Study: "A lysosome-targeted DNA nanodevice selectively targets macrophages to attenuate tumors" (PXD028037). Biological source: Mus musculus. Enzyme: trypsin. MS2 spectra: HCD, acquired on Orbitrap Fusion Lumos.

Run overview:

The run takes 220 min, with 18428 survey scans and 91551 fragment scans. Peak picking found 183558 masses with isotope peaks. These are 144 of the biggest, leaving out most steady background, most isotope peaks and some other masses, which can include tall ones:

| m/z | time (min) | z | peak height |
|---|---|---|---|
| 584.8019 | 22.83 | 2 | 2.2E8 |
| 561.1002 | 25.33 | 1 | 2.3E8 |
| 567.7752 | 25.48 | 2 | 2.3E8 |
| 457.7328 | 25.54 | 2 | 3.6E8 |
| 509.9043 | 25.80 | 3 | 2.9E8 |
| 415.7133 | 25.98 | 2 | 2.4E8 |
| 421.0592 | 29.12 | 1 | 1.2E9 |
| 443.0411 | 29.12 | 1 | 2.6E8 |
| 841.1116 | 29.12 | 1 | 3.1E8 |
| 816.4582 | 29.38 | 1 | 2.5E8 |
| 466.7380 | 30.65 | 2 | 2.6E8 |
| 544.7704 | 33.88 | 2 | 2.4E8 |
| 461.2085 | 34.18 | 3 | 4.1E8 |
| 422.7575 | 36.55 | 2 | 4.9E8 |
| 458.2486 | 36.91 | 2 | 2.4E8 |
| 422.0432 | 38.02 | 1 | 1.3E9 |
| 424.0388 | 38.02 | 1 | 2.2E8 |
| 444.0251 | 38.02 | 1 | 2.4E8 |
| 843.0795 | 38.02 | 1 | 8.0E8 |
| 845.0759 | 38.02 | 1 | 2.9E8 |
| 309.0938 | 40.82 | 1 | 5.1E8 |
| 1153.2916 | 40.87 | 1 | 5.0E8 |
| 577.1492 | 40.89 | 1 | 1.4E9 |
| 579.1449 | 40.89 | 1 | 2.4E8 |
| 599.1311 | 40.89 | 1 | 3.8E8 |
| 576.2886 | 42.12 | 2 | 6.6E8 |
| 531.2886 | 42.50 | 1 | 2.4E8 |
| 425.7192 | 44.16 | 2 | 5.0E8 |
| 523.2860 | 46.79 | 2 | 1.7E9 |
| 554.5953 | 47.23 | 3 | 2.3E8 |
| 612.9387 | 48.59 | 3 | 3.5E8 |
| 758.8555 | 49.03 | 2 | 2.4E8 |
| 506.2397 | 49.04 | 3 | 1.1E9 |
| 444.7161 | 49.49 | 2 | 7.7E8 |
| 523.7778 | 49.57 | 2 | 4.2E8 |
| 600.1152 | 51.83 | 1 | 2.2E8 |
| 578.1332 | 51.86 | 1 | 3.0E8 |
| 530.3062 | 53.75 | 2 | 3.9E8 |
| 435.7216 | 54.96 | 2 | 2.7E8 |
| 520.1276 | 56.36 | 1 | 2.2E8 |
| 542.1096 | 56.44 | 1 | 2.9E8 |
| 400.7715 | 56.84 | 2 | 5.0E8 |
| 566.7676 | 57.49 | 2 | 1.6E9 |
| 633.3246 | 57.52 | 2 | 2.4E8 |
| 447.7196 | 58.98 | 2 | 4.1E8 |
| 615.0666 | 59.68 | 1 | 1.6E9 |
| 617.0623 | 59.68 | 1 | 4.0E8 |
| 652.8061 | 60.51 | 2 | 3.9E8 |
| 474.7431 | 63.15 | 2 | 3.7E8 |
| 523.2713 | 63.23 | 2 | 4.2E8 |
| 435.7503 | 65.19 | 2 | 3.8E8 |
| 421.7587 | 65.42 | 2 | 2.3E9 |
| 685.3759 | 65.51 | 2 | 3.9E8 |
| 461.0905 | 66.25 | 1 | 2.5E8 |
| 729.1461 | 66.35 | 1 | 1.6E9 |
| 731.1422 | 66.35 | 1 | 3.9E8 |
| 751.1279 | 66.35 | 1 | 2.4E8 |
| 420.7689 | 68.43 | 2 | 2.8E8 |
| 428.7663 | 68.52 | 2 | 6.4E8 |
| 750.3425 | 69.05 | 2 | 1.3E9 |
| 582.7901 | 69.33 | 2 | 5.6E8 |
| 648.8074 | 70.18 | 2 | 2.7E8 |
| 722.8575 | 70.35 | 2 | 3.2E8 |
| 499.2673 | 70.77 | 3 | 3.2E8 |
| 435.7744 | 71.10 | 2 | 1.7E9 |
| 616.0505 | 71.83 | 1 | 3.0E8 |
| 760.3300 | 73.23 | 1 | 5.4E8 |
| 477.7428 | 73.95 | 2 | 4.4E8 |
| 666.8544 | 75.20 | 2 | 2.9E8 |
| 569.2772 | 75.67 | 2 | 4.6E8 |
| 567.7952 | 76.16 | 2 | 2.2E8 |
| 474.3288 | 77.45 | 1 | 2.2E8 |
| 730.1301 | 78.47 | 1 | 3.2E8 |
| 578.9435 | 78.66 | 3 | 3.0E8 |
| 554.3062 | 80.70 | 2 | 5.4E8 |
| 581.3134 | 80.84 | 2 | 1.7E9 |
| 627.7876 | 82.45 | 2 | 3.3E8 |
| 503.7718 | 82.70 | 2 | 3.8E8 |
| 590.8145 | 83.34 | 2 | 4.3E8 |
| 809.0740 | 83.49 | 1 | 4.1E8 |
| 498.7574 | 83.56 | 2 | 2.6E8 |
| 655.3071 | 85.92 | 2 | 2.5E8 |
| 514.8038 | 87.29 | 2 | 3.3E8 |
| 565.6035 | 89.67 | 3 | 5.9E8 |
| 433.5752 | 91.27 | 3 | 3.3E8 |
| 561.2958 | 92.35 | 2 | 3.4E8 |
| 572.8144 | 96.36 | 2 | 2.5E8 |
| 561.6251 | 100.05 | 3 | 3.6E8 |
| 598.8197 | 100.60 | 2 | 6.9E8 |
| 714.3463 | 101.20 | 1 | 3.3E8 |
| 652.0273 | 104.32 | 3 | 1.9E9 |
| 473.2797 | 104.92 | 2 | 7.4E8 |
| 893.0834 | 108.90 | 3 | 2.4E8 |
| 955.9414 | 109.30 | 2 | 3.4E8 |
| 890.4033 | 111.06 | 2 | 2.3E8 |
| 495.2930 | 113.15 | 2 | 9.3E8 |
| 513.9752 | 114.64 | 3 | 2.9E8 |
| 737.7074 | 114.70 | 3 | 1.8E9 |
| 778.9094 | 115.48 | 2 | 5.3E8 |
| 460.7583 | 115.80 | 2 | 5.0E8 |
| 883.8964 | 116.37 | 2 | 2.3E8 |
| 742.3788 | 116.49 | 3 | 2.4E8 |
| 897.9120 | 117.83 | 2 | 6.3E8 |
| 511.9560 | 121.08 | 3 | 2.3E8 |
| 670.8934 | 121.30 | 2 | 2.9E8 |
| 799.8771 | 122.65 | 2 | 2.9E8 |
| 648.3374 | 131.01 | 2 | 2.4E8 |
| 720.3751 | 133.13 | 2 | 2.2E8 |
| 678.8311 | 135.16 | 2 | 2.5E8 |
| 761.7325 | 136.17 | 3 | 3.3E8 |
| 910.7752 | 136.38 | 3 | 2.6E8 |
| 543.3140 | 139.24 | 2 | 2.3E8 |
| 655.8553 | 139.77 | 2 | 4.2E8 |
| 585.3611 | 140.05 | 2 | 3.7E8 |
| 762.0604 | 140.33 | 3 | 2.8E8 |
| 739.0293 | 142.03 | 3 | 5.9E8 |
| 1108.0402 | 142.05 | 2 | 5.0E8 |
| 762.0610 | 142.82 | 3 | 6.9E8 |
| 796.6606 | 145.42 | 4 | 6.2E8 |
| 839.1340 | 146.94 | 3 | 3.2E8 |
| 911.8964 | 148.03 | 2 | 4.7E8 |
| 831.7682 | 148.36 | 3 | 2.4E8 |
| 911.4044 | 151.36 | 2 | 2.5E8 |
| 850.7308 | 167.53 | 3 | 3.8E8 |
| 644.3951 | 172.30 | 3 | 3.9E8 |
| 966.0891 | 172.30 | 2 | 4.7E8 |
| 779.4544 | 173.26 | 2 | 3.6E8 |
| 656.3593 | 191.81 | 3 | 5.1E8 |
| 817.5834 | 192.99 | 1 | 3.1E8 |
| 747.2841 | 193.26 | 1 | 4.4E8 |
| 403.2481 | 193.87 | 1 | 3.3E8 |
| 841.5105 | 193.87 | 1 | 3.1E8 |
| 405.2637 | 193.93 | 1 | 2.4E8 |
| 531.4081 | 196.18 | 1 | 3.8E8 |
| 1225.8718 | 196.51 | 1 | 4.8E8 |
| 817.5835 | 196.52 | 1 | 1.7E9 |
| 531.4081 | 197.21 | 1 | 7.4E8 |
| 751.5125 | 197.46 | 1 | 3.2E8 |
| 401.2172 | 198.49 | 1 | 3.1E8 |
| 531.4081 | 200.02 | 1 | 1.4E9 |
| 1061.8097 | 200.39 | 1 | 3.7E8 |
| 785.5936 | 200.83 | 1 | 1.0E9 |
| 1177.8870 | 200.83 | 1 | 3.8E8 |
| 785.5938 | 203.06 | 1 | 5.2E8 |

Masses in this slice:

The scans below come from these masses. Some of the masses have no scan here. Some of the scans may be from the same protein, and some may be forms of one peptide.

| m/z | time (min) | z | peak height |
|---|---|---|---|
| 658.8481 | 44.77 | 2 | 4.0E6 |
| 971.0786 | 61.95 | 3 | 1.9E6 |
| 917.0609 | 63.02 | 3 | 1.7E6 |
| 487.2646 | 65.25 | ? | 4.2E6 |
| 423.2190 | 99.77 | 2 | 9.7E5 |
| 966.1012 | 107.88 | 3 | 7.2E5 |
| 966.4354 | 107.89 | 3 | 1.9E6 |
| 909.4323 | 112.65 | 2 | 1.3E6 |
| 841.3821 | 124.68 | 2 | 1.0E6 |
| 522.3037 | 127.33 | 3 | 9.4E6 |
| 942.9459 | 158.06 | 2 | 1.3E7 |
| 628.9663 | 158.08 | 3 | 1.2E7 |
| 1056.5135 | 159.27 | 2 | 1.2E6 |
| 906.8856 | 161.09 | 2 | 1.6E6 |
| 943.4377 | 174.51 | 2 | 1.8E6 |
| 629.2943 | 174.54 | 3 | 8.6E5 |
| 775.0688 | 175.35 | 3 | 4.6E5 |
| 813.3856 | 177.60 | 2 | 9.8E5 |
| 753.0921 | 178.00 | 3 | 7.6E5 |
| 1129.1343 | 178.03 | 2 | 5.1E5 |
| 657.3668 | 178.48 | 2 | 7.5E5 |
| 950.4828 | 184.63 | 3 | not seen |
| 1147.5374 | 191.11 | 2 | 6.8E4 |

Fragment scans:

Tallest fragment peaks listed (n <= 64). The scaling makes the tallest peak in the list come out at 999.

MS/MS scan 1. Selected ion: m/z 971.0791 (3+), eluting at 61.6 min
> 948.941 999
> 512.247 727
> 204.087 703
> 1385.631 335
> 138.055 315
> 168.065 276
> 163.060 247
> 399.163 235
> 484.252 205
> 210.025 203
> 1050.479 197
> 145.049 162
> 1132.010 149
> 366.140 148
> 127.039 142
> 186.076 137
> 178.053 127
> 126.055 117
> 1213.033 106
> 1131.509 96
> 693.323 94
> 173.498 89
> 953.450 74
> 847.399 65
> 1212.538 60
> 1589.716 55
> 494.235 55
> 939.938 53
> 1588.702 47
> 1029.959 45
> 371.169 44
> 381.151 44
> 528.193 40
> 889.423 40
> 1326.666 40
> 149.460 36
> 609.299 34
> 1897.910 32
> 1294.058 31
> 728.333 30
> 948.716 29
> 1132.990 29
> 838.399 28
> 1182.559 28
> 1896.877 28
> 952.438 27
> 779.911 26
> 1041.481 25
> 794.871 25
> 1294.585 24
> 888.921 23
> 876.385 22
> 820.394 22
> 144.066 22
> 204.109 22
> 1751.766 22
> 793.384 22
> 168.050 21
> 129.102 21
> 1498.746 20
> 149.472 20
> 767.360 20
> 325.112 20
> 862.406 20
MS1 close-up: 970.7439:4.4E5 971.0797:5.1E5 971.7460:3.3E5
First choice: SSSHLPPSSYFN[Glycan:HexNAc2Hex5]ASGR selected as M+1 - 90%
Labelled peaks: 138.055: oxonium HexNAc fragment; 144.066: oxonium HexNAc fragment; 168.065: oxonium HexNAc-2H2O; 186.076: oxonium HexNAc-H2O; 204.087: oxonium HexNAc; 366.140: oxonium HexHexNAc; 371.169: a4; 381.151: b4-H2O; 399.163: b4; 484.252: a5; 494.235: b5-H2O; 512.247: b5; 528.193: oxonium Hex2HexNAc; 609.299: b6; 793.384: b8; 847.399: Y0++; 862.406: b9-H2O; 948.941: Y1++; 1050.479: Y2++; 1131.509: Y3++; 1132.010: Y3++ M+1; 1182.559: y11; 1212.538: Y4++; 1213.033: Y4++ M+1; 1896.877: Y1

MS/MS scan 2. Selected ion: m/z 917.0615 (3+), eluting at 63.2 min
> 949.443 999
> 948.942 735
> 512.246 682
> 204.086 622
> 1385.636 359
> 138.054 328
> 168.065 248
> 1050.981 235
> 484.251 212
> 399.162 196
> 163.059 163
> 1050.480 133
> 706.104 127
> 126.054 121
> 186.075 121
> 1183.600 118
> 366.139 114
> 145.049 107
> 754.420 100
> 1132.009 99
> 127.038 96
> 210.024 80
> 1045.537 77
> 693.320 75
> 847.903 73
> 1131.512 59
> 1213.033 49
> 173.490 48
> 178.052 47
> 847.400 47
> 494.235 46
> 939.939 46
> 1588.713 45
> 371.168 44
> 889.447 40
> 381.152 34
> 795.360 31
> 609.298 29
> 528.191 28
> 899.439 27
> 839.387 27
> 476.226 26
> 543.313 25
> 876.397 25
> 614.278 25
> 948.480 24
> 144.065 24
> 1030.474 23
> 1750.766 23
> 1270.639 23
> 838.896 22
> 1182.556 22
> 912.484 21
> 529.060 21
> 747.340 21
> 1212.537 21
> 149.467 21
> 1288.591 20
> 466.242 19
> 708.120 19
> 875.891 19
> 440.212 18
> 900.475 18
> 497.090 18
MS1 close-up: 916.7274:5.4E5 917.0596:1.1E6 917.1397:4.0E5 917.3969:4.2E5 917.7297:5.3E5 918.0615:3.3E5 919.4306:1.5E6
First choice: SSSHLPPSSYFN[Glycan:HexNAc2Hex4]ASGR selected as M+1 - 90%
Labelled peaks: 138.054: oxonium HexNAc fragment; 144.065: oxonium HexNAc fragment; 168.065: oxonium HexNAc-2H2O; 186.075: oxonium HexNAc-H2O; 204.086: oxonium HexNAc; 366.139: oxonium HexHexNAc; 371.168: a4; 381.152: b4-H2O; 399.162: b4; 484.251: a5; 494.235: b5-H2O; 512.246: b5; 528.191: oxonium Hex2HexNAc; 609.298: b6; 795.360: y15-NH3++; 847.400: Y0++; 847.903: Y0++ M+1; 948.942: Y1++; 949.443: Y1++ M+1; 1050.480: Y2++; 1050.981: Y2++ M+1; 1131.512: Y3++; 1132.009: Y3++ M+1; 1182.556: y11; 1212.537: Y4++; 1213.033: Y4++ M+1

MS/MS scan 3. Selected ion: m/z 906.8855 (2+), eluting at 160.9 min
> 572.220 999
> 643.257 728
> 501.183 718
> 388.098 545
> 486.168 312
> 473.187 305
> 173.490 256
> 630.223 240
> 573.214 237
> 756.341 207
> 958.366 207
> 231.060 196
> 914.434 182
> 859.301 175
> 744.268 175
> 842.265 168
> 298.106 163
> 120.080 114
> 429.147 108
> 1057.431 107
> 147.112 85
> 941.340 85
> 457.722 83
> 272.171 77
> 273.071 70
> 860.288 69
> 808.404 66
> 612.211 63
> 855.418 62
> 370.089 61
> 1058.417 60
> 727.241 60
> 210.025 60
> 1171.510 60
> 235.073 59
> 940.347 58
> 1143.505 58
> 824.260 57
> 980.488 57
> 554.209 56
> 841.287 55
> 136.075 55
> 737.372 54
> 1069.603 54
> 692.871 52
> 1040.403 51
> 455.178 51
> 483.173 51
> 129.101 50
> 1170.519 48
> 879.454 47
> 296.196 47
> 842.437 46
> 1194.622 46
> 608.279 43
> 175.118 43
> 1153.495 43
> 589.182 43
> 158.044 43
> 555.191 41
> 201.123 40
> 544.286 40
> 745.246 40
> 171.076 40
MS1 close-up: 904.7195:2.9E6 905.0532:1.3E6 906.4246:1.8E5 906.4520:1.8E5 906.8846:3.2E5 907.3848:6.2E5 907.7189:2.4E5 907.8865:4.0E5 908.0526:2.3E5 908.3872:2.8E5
First choice: none found

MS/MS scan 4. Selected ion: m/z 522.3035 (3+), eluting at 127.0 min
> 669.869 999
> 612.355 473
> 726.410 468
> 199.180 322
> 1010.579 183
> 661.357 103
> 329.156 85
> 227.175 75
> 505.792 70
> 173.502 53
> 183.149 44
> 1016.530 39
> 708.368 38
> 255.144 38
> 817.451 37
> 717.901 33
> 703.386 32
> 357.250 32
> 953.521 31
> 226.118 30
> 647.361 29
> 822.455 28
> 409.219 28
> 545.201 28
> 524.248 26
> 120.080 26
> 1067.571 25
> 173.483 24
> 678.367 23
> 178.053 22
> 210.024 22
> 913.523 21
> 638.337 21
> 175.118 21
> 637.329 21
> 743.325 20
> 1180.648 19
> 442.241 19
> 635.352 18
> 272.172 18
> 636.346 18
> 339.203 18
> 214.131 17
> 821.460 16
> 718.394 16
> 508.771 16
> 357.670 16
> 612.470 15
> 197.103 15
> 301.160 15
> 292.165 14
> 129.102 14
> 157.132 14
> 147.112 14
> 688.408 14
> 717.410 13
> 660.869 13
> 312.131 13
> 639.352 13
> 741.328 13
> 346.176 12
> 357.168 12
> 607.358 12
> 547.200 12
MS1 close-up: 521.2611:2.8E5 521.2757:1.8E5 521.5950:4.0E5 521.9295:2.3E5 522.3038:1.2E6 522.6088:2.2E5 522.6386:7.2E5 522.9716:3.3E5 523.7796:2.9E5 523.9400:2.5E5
First choice: ILN[Deamidated]GRPPLGFLNPR - 99%
Labelled peaks: 120.080: immonium F; 175.118: y1; 199.180: a2; 214.131: internal GR; 227.175: b2; 255.144: y2-NH3; 272.172: y2; 329.156: internal N[Deamidated]GR; 442.241: internal LN[Deamidated]GR; 505.792: y9++; 612.355: y11++; 635.352: b6-NH3; 647.361: b12++; 661.357: y12-NH3++; 669.869: y12++; 703.386: y6; 717.901: y13-NH3++; 726.410: y13++; 913.523: y8; 1010.579: y9

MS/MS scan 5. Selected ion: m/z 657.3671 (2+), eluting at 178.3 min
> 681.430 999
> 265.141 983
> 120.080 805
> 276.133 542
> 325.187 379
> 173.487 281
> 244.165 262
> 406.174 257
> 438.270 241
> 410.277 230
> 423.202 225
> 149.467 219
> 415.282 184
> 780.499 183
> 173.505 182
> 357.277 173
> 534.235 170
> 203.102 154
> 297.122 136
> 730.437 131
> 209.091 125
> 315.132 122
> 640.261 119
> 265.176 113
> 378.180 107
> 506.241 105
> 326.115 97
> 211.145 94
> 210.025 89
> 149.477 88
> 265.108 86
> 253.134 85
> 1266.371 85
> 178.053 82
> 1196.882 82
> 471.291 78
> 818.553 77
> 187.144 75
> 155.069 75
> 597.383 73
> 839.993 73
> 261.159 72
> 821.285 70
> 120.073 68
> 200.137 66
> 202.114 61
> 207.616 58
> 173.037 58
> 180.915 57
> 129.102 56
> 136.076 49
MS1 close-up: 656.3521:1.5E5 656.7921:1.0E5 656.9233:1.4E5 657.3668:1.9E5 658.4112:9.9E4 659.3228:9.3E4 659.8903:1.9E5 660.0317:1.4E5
First choice: [Gln->pyro-Glu]-QFFQVPLNIPK - 99%
Labelled peaks: 120.080: immonium F; 129.102: y1-H2O; 244.165: y2; 325.187: internal QVP; 378.180: a3; 406.174: b3; 423.202: internal FFQ; 438.270: internal QVPL; 471.291: y4; 506.241: a4; 534.235: b4; 681.430: y6; 780.499: y7

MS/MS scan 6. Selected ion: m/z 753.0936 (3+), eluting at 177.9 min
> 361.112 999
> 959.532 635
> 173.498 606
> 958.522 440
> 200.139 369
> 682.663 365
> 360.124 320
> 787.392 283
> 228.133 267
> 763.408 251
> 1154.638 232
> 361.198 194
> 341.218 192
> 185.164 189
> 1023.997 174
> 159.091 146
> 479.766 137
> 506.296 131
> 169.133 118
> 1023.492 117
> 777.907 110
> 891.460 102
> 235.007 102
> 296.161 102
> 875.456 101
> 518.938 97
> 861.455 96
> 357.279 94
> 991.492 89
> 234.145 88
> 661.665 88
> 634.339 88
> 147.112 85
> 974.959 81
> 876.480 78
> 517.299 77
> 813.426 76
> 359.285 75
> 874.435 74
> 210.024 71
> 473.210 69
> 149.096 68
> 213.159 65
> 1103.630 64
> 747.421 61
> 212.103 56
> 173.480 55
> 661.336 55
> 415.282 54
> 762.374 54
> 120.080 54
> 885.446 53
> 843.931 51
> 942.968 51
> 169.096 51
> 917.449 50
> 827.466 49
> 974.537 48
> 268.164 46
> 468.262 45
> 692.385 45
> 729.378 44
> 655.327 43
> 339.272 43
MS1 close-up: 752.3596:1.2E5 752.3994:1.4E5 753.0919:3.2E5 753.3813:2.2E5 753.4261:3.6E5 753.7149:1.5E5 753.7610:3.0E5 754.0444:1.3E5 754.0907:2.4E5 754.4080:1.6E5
First choice: NILPPTPIWAPVPNLSAELSK - 90%
Labelled peaks: 147.112: y1; 159.091: immonium W; 200.139: a2; 228.133: b2; 234.145: y2; 268.164: internal APV; 296.161: internal PPT; 341.218: b3; 468.262: internal PIWA; 479.766: y9++; 506.296: internal PPTPI; 634.339: y6; 747.421: y7; 861.455: y8; 958.522: y9; 1103.630: b10; 1154.638: y11

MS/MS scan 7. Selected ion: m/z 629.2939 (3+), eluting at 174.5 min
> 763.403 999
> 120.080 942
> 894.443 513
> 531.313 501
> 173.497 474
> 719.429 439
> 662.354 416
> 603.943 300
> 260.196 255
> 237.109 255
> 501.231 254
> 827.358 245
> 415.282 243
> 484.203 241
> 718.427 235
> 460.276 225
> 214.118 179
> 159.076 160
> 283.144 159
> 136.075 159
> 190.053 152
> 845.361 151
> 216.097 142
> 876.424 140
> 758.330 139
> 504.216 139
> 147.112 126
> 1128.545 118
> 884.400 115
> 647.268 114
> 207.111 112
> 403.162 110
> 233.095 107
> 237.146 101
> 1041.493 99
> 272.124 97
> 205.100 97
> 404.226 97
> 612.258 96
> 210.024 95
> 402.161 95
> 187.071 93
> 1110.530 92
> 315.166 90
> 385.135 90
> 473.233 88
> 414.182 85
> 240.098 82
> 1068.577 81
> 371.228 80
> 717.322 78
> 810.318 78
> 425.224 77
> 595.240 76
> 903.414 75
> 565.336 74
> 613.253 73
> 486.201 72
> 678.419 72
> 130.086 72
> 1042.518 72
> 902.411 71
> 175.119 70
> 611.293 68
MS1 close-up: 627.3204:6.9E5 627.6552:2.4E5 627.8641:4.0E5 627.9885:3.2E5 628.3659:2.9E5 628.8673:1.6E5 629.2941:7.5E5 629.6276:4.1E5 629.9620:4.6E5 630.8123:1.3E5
First choice: N[Deamidated]ATNVEQSFMTMAAEIK - 90%
Labelled peaks: 120.080: immonium F; 130.086: y1-NH3; 147.112: y1; 159.076: a2; 187.071: b2; 205.100: internal MT-CO; 214.118: internal NV; 216.097: internal TN; 233.095: internal MT; 260.196: y2; 272.124: internal AAE; 315.166: internal TNV; 371.228: y3-H2O; 385.135: b4-NH3; 402.161: b4; 403.162: internal MAAE; 460.276: y4; 473.233: a5; 484.203: b5-NH3; 501.231: b5; 531.313: y5; 612.258: b6-H2O; 613.253: b6-NH3; 662.354: y6; 758.330: b7; 763.403: y7; 827.358: b8-H2O; 845.361: b8; 876.424: y8-H2O; 894.443: y8; 1110.530: y10-H2O; 1128.545: y10

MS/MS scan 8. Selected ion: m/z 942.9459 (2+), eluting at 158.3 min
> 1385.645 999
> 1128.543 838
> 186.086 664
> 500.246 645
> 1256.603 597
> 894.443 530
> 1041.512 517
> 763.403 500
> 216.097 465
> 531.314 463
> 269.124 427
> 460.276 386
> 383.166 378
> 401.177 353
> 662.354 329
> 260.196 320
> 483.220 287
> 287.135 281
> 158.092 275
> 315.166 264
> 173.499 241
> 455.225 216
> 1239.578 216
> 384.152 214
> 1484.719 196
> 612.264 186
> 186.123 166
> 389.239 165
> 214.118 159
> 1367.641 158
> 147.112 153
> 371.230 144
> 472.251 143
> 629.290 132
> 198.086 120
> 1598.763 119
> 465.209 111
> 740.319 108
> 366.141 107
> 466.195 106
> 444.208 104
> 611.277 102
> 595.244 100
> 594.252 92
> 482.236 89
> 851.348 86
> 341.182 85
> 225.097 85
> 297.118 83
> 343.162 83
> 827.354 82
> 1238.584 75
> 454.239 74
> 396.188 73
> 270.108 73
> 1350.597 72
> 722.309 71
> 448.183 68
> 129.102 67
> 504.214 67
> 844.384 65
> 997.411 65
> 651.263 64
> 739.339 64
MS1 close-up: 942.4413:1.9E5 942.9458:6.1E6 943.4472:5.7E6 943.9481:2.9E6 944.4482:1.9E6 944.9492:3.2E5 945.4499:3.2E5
Against scan 7, this peptide measures about 0.98 Da lighter. The peaks in common include that scan's y1, y2, y4, y5, y6, y7, y8 and y10. Moved by the same mass: that scan's b2 to 186.086, b4 to 401.177, b5 to 500.246, b8 to 844.384.
First choice: NATNVEQSFMTMAAEIK - 99%
Labelled peaks: 129.102: y1-H2O; 147.112: y1; 158.092: a2; 186.086: b2; 186.123: internal NV-CO; 198.086: internal TN-H2O; 214.118: internal NV; 216.097: internal TN; 260.196: y2; 269.124: b3-H2O; 270.108: b3-NH3; 287.135: b3; 315.166: internal TNV; 343.162: internal NVE; 371.230: y3-H2O; 383.166: b4-H2O; 384.152: b4-NH3; 389.239: y3; 401.177: b4; 444.208: internal TNVE; 460.276: y4; 472.251: a5; 482.236: b5-H2O; 483.220: b5-NH3; 500.246: b5; 531.314: y5; 611.277: b6-H2O; 612.264: b6-NH3; 629.290: b6; 662.354: y6; 739.339: b7-H2O; 740.319: b7-NH3; 763.403: y7; 827.354: b8-NH3; 844.384: b8; 894.443: y8; 1041.512: y9; 1128.543: y10; 1238.584: y11-H2O; 1239.578: y11-NH3; 1256.603: y11; 1367.641: y12-H2O; 1385.645: y12; 1484.719: y13; 1598.763: y14

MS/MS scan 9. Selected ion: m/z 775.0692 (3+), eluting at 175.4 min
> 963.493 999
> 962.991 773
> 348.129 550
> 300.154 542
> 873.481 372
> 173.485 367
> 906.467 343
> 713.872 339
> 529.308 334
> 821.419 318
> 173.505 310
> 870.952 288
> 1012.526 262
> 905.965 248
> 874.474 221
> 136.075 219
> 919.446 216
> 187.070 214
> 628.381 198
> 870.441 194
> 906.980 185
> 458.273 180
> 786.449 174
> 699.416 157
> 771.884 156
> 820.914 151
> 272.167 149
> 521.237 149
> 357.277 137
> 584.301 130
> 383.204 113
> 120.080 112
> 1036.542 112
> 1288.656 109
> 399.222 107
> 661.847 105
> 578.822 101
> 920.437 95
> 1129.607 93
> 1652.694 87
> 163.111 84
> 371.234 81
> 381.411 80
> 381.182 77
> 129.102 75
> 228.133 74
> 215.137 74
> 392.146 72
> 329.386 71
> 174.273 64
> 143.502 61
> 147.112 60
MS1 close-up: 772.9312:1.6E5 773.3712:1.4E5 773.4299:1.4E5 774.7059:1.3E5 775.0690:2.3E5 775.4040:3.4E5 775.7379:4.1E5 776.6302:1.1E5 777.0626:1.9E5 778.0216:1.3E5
First choice: DALVNAVVDPLSAYSSAVASVPR plus a sodium ion in place of a proton (+21.982 Da), site not determined - 90%
Labelled peaks: 136.075: immonium Y; 187.070: b2; 272.167: y2; 300.154: b3; 371.234: y3; 399.222: b4; 458.273: y4; 529.308: y5; 584.301: b6; 628.381: y6; 699.416: y7; 786.449: y8; 820.914: y16++; 870.441: y17++; 873.481: y9; 905.965: y18++; 906.467: y18++ M+1; 919.446: b9; 962.991: y19++; 963.493: y19++ M+1; 1012.526: y20++; 1036.542: y10; 1129.607: b11

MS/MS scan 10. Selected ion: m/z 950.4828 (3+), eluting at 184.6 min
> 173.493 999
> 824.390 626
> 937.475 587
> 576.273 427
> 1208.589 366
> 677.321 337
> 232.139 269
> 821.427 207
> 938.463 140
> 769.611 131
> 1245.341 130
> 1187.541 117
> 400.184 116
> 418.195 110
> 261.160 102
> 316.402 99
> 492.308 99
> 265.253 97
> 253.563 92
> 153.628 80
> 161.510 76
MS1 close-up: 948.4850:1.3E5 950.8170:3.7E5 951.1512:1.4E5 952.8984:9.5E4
First choice: LFENQLSGPESIVNIGDVLFTGTADGR - 90%
Labelled peaks: 232.139: y2; 261.160: b2; 400.184: internal NIGD; 576.273: y6; 677.321: y7; 824.390: y8; 937.475: y9; 1208.589: y12

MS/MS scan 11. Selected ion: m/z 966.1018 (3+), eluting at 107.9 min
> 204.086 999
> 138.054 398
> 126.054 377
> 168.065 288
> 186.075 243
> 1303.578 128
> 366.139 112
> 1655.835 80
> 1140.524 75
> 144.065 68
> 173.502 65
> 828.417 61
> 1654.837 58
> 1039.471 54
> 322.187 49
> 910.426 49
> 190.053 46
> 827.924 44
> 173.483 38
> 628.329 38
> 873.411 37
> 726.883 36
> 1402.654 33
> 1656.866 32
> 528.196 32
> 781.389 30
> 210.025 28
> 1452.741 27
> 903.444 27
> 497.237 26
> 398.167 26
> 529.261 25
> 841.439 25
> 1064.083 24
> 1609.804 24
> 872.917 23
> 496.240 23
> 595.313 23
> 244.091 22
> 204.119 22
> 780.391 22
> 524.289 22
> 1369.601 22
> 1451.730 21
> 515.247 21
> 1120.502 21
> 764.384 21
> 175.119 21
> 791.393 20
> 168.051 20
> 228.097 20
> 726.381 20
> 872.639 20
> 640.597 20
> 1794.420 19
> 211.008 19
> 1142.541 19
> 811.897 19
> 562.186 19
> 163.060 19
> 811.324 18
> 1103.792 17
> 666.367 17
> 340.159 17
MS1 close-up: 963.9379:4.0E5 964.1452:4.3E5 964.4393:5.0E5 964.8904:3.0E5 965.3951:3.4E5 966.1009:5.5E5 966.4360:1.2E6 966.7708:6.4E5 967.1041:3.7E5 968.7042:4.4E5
First choice: AGPNGTLFVVDAYK plus an N-glycan near 1445 Da; its composition is open - 90%
Labelled peaks: 138.054: oxonium HexNAc fragment; 144.065: oxonium HexNAc fragment; 168.065: oxonium HexNAc-2H2O; 186.075: oxonium HexNAc-H2O; 204.086: oxonium HexNAc; 340.159: b4; 366.139: oxonium HexHexNAc; 496.240: y4; 528.196: oxonium Hex2HexNAc; 595.313: y5; 726.381: Y0++; 827.924: Y1++; 841.439: y7; 1451.730: Y0; 1452.741: Y0 M+1; 1654.837: Y1; 1655.835: Y1 M+1

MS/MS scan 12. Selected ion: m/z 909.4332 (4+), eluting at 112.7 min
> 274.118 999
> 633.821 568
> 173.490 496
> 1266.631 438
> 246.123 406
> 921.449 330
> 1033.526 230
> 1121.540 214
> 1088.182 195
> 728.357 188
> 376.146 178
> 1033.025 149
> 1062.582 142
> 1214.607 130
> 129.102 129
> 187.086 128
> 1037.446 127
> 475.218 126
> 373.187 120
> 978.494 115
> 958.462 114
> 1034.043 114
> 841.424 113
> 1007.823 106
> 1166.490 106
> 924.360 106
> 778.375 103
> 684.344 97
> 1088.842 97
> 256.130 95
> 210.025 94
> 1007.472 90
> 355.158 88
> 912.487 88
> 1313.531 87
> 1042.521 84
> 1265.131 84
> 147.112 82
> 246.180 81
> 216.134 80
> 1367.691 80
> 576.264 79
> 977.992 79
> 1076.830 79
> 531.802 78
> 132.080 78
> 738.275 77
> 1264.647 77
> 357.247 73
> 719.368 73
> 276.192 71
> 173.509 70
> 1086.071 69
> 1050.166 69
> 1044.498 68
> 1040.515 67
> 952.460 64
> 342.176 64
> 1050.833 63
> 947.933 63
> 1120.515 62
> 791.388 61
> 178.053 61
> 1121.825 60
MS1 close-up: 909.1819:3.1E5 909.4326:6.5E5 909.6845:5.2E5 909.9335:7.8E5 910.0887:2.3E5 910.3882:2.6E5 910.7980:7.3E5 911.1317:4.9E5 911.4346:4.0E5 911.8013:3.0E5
First choice: unidentified

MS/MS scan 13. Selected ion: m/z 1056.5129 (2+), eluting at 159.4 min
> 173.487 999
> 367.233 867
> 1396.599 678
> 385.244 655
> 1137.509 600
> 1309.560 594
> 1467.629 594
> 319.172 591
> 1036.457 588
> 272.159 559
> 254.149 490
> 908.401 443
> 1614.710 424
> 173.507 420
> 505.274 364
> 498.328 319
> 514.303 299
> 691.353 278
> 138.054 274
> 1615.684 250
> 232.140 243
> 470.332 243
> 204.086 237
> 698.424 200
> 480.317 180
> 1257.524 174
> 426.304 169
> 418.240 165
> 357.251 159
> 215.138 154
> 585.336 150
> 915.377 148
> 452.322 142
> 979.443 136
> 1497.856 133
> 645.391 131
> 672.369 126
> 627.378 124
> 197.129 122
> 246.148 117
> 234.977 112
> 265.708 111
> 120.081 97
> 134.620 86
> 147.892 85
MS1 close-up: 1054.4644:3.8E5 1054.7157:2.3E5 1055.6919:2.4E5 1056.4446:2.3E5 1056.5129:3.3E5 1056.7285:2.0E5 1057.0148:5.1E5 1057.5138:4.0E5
First choice: GLTLLFASGDTGAGC[Carbamidomethyl]WSVSGR - 99%
Labelled peaks: 120.081: immonium F; 197.129: internal LT-H2O; 215.138: internal LT; 232.140: y2; 254.149: b3-H2O; 272.159: b3; 319.172: y3; 357.251: a4; 367.233: b4-H2O; 385.244: b4; 418.240: y4; 470.332: a5; 480.317: b5-H2O; 498.328: b5; 505.274: y5; 627.378: b6-H2O; 645.391: b6; 691.353: y6; 698.424: b7-H2O; 908.401: y8; 979.443: y9; 1036.457: y10; 1137.509: y11; 1309.560: y13; 1396.599: y14; 1467.629: y15; 1614.710: y16

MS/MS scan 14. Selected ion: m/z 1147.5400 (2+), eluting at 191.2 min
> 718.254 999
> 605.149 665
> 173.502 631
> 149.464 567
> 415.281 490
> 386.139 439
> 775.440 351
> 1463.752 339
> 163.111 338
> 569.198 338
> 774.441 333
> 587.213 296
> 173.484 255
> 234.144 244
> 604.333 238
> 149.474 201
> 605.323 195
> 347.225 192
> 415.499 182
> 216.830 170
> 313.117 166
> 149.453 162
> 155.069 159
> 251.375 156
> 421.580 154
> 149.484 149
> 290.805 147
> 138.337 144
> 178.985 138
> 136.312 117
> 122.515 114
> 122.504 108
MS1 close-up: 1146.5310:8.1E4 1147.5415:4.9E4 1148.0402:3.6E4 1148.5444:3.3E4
First choice: C[Pyro-carbamidomethyl]IESNMLTDMTLQGIEQISK - 40%
Labelled peaks: 234.144: y2; 347.225: y3; 386.139: b3; 569.198: b5-H2O; 587.213: b5; 604.333: y5; 718.254: b6; 774.441: y7; 1463.752: y13

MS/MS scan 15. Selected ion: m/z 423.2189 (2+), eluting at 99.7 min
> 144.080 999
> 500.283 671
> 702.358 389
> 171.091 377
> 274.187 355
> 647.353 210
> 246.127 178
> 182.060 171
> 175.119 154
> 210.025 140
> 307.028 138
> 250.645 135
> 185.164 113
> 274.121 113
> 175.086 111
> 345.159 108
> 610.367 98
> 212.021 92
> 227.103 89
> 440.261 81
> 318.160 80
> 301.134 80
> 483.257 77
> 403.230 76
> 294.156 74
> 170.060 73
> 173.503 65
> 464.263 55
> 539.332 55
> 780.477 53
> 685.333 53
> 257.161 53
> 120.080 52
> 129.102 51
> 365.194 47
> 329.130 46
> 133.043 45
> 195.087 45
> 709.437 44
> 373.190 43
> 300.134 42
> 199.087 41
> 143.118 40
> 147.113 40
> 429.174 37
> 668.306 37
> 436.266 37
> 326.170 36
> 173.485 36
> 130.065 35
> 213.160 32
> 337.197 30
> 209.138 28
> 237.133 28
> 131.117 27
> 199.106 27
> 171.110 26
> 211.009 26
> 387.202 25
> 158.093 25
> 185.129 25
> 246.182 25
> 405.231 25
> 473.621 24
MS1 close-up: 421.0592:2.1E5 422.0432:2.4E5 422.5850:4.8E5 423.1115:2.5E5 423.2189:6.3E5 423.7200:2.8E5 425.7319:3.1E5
First choice: GKC[Carbamidomethyl]PEVR - 85%
Labelled peaks: 133.043: immonium C(cam); 158.093: y1-NH3; 175.119: y1; 250.645: y4++; 257.161: y2-NH3; 274.187: y2; 318.160: a3; 326.170: internal PEV; 329.130: b3-NH3; 403.230: y3; 483.257: y4-NH3; 500.283: y4
Apparently also in the isolation window: VLC[Carbamidomethyl]LAVAVGHVK/3 at m/z 422.59, with 147.113: y1; 213.160: b2; 246.182: y2; 373.190: b3; 440.261: y4; 539.332: y5; 610.367: y6; 709.437: y7; 780.477: y8

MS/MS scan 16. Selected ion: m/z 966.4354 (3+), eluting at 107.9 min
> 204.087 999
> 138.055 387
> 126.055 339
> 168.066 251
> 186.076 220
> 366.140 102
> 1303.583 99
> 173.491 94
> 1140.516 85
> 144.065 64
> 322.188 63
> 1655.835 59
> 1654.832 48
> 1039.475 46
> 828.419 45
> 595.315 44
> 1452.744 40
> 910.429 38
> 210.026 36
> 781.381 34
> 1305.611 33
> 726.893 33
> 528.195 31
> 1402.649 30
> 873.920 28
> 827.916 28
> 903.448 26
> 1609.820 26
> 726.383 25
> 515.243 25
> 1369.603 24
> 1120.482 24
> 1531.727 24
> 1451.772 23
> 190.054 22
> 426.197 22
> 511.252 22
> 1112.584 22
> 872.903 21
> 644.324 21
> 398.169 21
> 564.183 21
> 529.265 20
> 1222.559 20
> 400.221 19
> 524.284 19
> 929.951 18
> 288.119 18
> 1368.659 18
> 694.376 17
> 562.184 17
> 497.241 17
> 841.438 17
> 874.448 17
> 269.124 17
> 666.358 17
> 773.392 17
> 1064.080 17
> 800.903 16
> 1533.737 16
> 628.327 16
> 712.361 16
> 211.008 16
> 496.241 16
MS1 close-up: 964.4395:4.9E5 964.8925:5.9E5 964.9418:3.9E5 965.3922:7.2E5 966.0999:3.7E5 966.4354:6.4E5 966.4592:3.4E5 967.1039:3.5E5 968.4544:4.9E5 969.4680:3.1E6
First choice: AGPNGTLFVVDAYK, glycosylated (about 1445 Da of glycan, composition uncertain), taking the precursor as the M+1 isotope peak - 90%
Labelled peaks: 138.055: oxonium HexNAc fragment; 144.065: oxonium HexNAc fragment; 168.066: oxonium HexNAc-2H2O; 186.076: oxonium HexNAc-H2O; 204.087: oxonium HexNAc; 269.124: internal GPN; 366.140: oxonium HexHexNAc; 496.241: y4; 528.195: oxonium Hex2HexNAc; 595.315: y5; 694.376: y6; 726.383: Y0++; 827.916: Y1++; 828.419: Y1++ M+1; 841.438: y7; 1112.584: y10; 1451.772: Y0; 1654.832: Y1; 1655.835: Y1 M+1

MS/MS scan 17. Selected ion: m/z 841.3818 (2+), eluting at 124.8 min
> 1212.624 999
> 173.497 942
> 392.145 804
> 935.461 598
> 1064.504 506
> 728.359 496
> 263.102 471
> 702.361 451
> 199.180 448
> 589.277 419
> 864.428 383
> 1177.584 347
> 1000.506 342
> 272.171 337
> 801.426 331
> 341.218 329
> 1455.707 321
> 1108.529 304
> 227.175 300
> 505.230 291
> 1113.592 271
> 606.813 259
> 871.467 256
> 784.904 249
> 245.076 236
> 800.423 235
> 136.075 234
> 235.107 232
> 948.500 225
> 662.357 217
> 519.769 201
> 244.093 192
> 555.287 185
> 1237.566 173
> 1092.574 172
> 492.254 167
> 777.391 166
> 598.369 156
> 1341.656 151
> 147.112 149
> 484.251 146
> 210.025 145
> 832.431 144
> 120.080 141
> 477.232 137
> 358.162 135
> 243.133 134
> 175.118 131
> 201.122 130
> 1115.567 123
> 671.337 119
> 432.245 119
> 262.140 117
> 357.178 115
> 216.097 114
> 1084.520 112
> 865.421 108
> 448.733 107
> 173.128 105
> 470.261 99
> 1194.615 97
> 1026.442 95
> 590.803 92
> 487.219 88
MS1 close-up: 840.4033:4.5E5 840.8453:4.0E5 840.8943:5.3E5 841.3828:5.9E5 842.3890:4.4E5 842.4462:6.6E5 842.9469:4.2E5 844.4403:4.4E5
First choice: ISDEEC[Carbamidomethyl]FVLGMEPR - 99%
Labelled peaks: 120.080: immonium F; 173.128: a2; 175.118: y1; 201.122: b2; 272.171: y2; 589.277: y5; 702.361: y6; 801.426: y7; 948.500: y8; 1108.529: y9; 1237.566: y10
Apparently also in the isolation window: FDEILEASDGIM[Oxidation]VAR/2 at m/z 841.41, with 263.102: b2; 392.145: b3; 505.230: b4; 777.391: y7; 864.428: y8; 935.461: y9; 1064.504: y10; 1177.584: y11

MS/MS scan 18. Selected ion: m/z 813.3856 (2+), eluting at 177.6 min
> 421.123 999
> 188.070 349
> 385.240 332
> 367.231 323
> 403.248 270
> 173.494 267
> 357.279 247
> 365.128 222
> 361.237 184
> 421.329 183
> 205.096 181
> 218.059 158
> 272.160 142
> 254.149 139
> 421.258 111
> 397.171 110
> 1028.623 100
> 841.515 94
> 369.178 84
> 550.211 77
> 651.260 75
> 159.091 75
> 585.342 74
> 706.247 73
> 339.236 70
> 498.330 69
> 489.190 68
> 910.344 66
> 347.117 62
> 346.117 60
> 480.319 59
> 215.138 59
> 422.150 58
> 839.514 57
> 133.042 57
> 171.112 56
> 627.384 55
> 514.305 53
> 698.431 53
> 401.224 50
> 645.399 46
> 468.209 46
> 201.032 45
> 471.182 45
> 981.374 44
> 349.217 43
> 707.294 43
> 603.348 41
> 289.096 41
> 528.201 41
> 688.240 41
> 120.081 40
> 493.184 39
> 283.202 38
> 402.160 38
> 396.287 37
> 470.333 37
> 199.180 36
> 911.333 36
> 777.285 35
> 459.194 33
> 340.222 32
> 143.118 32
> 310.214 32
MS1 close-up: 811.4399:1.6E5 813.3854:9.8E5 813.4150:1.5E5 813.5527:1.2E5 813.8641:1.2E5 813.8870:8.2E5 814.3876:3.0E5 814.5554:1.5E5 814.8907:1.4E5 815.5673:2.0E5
Against scan 13, this peptide measures about 486.25 Da lighter. Recurring here: that scan's b3, b4, b5 and b6. Shifted by that mass: scan 13's y6 to 205.096 (y1 here), y8 to 422.150 (y3 here), y9 to 493.184 (y4 here), y10 to 550.211 (y5 here), y11 to 651.260 (y6 here).
First choice: GLTLLFASGDTGAGC[Carbamidomethyl]W - 99%
Labelled peaks: 120.081: immonium F; 133.042: immonium C(cam); 143.118: a2; 159.091: immonium W; 171.112: b2; 205.096: y1; 254.149: b3-H2O; 272.160: b3; 289.096: internal AGC[Carbamidomethyl]; 346.117: internal GAGC[Carbamidomethyl]; 347.117: y2-H2O; 365.128: y2; 367.231: b4-H2O; 385.240: b4; 422.150: y3; 470.333: a5; 480.319: b5-H2O; 493.184: y4; 498.330: b5; 550.211: y5; 627.384: b6-H2O; 645.399: b6; 651.260: y6; 698.431: b7-H2O; 910.344: y9; 981.374: y10

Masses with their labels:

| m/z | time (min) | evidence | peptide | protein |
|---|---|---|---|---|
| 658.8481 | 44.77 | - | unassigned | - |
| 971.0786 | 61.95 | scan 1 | SSSHLPPSSYFN[Glycan:HexNAc2Hex5]ASGR selected as M+1 | Tpp1 |
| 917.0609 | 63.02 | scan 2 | SSSHLPPSSYFN[Glycan:HexNAc2Hex4]ASGR selected as M+1 | Tpp1 |
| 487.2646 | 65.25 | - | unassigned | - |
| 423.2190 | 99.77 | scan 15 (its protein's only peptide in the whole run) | GKC[Carbamidomethyl]PEVR | Ankrd48 (rests on one peptide) |
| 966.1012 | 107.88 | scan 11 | AGPNGTLFVVDAYK plus an N-glycan near 1445 Da; its composition is open | Apmap |
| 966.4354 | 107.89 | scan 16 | AGPNGTLFVVDAYK plus an N-glycan near 1445 Da; its composition is open, taking the precursor as the M+1 isotope peak | Apmap |
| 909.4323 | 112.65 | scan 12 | unassigned | - |
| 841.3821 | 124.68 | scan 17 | ISDEEC[Carbamidomethyl]FVLGMEPR | Polr2a |
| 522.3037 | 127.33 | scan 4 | ILN[Deamidated]GRPPLGFLNPR | Tpp1 |
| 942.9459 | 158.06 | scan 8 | NATNVEQSFMTMAAEIK | Rab1a |
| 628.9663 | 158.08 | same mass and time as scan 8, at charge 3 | NATNVEQSFMTMAAEIK | Rab1a |
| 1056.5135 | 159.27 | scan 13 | GLTLLFASGDTGAGC[Carbamidomethyl]WSVSGR | Tpp1 |
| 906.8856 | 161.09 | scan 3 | unassigned | - |
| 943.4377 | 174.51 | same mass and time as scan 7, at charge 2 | N[Deamidated]ATNVEQSFMTMAAEIK | Rab1a |
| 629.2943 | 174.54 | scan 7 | N[Deamidated]ATNVEQSFMTMAAEIK | Rab1a |
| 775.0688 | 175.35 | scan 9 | DALVNAVVDPLSAYSSAVASVPR with a sodium ion in place of a proton (+21.982 Da) (unlocalised) | Sec24b |
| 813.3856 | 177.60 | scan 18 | GLTLLFASGDTGAGC[Carbamidomethyl]W | Tpp1 |
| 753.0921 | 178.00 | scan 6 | NILPPTPIWAPVPNLSAELSK | Sec24b |
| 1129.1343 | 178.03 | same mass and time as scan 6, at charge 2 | NILPPTPIWAPVPNLSAELSK | Sec24b |
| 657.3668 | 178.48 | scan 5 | [Gln->pyro-Glu]-QFFQVPLNIPK | Gstk1 |
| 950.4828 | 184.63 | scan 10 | LFENQLSGPESIVNIGDVLFTGTADGR | Apmap |
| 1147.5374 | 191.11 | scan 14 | C[Pyro-carbamidomethyl]IESNMLTDMTLQGIEQISK (only a guess) | Polr2a, if the peptide is right |

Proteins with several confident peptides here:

- Scans 1, 2, 4, 13 and 18: 4 peptides of Tripeptidyl-peptidase 1 (Tpp1, O89023). These scans cover residues 350-370, 431-446 and 492-505 of its 562 residues.
- Scans 6 and 9: 2 peptides of SEC24 homolog B, COPII coat complex component (Sec24b, Q80ZX0). These scans cover residues 515-535 and 1023-1045 of its 1251 residues.
- Scans 10, 11 and 16: 2 peptides of Adipocyte plasma membrane-associated protein (Apmap, Q9D7N9). These scans cover residues 93-119 and 156-169 of its 415 residues.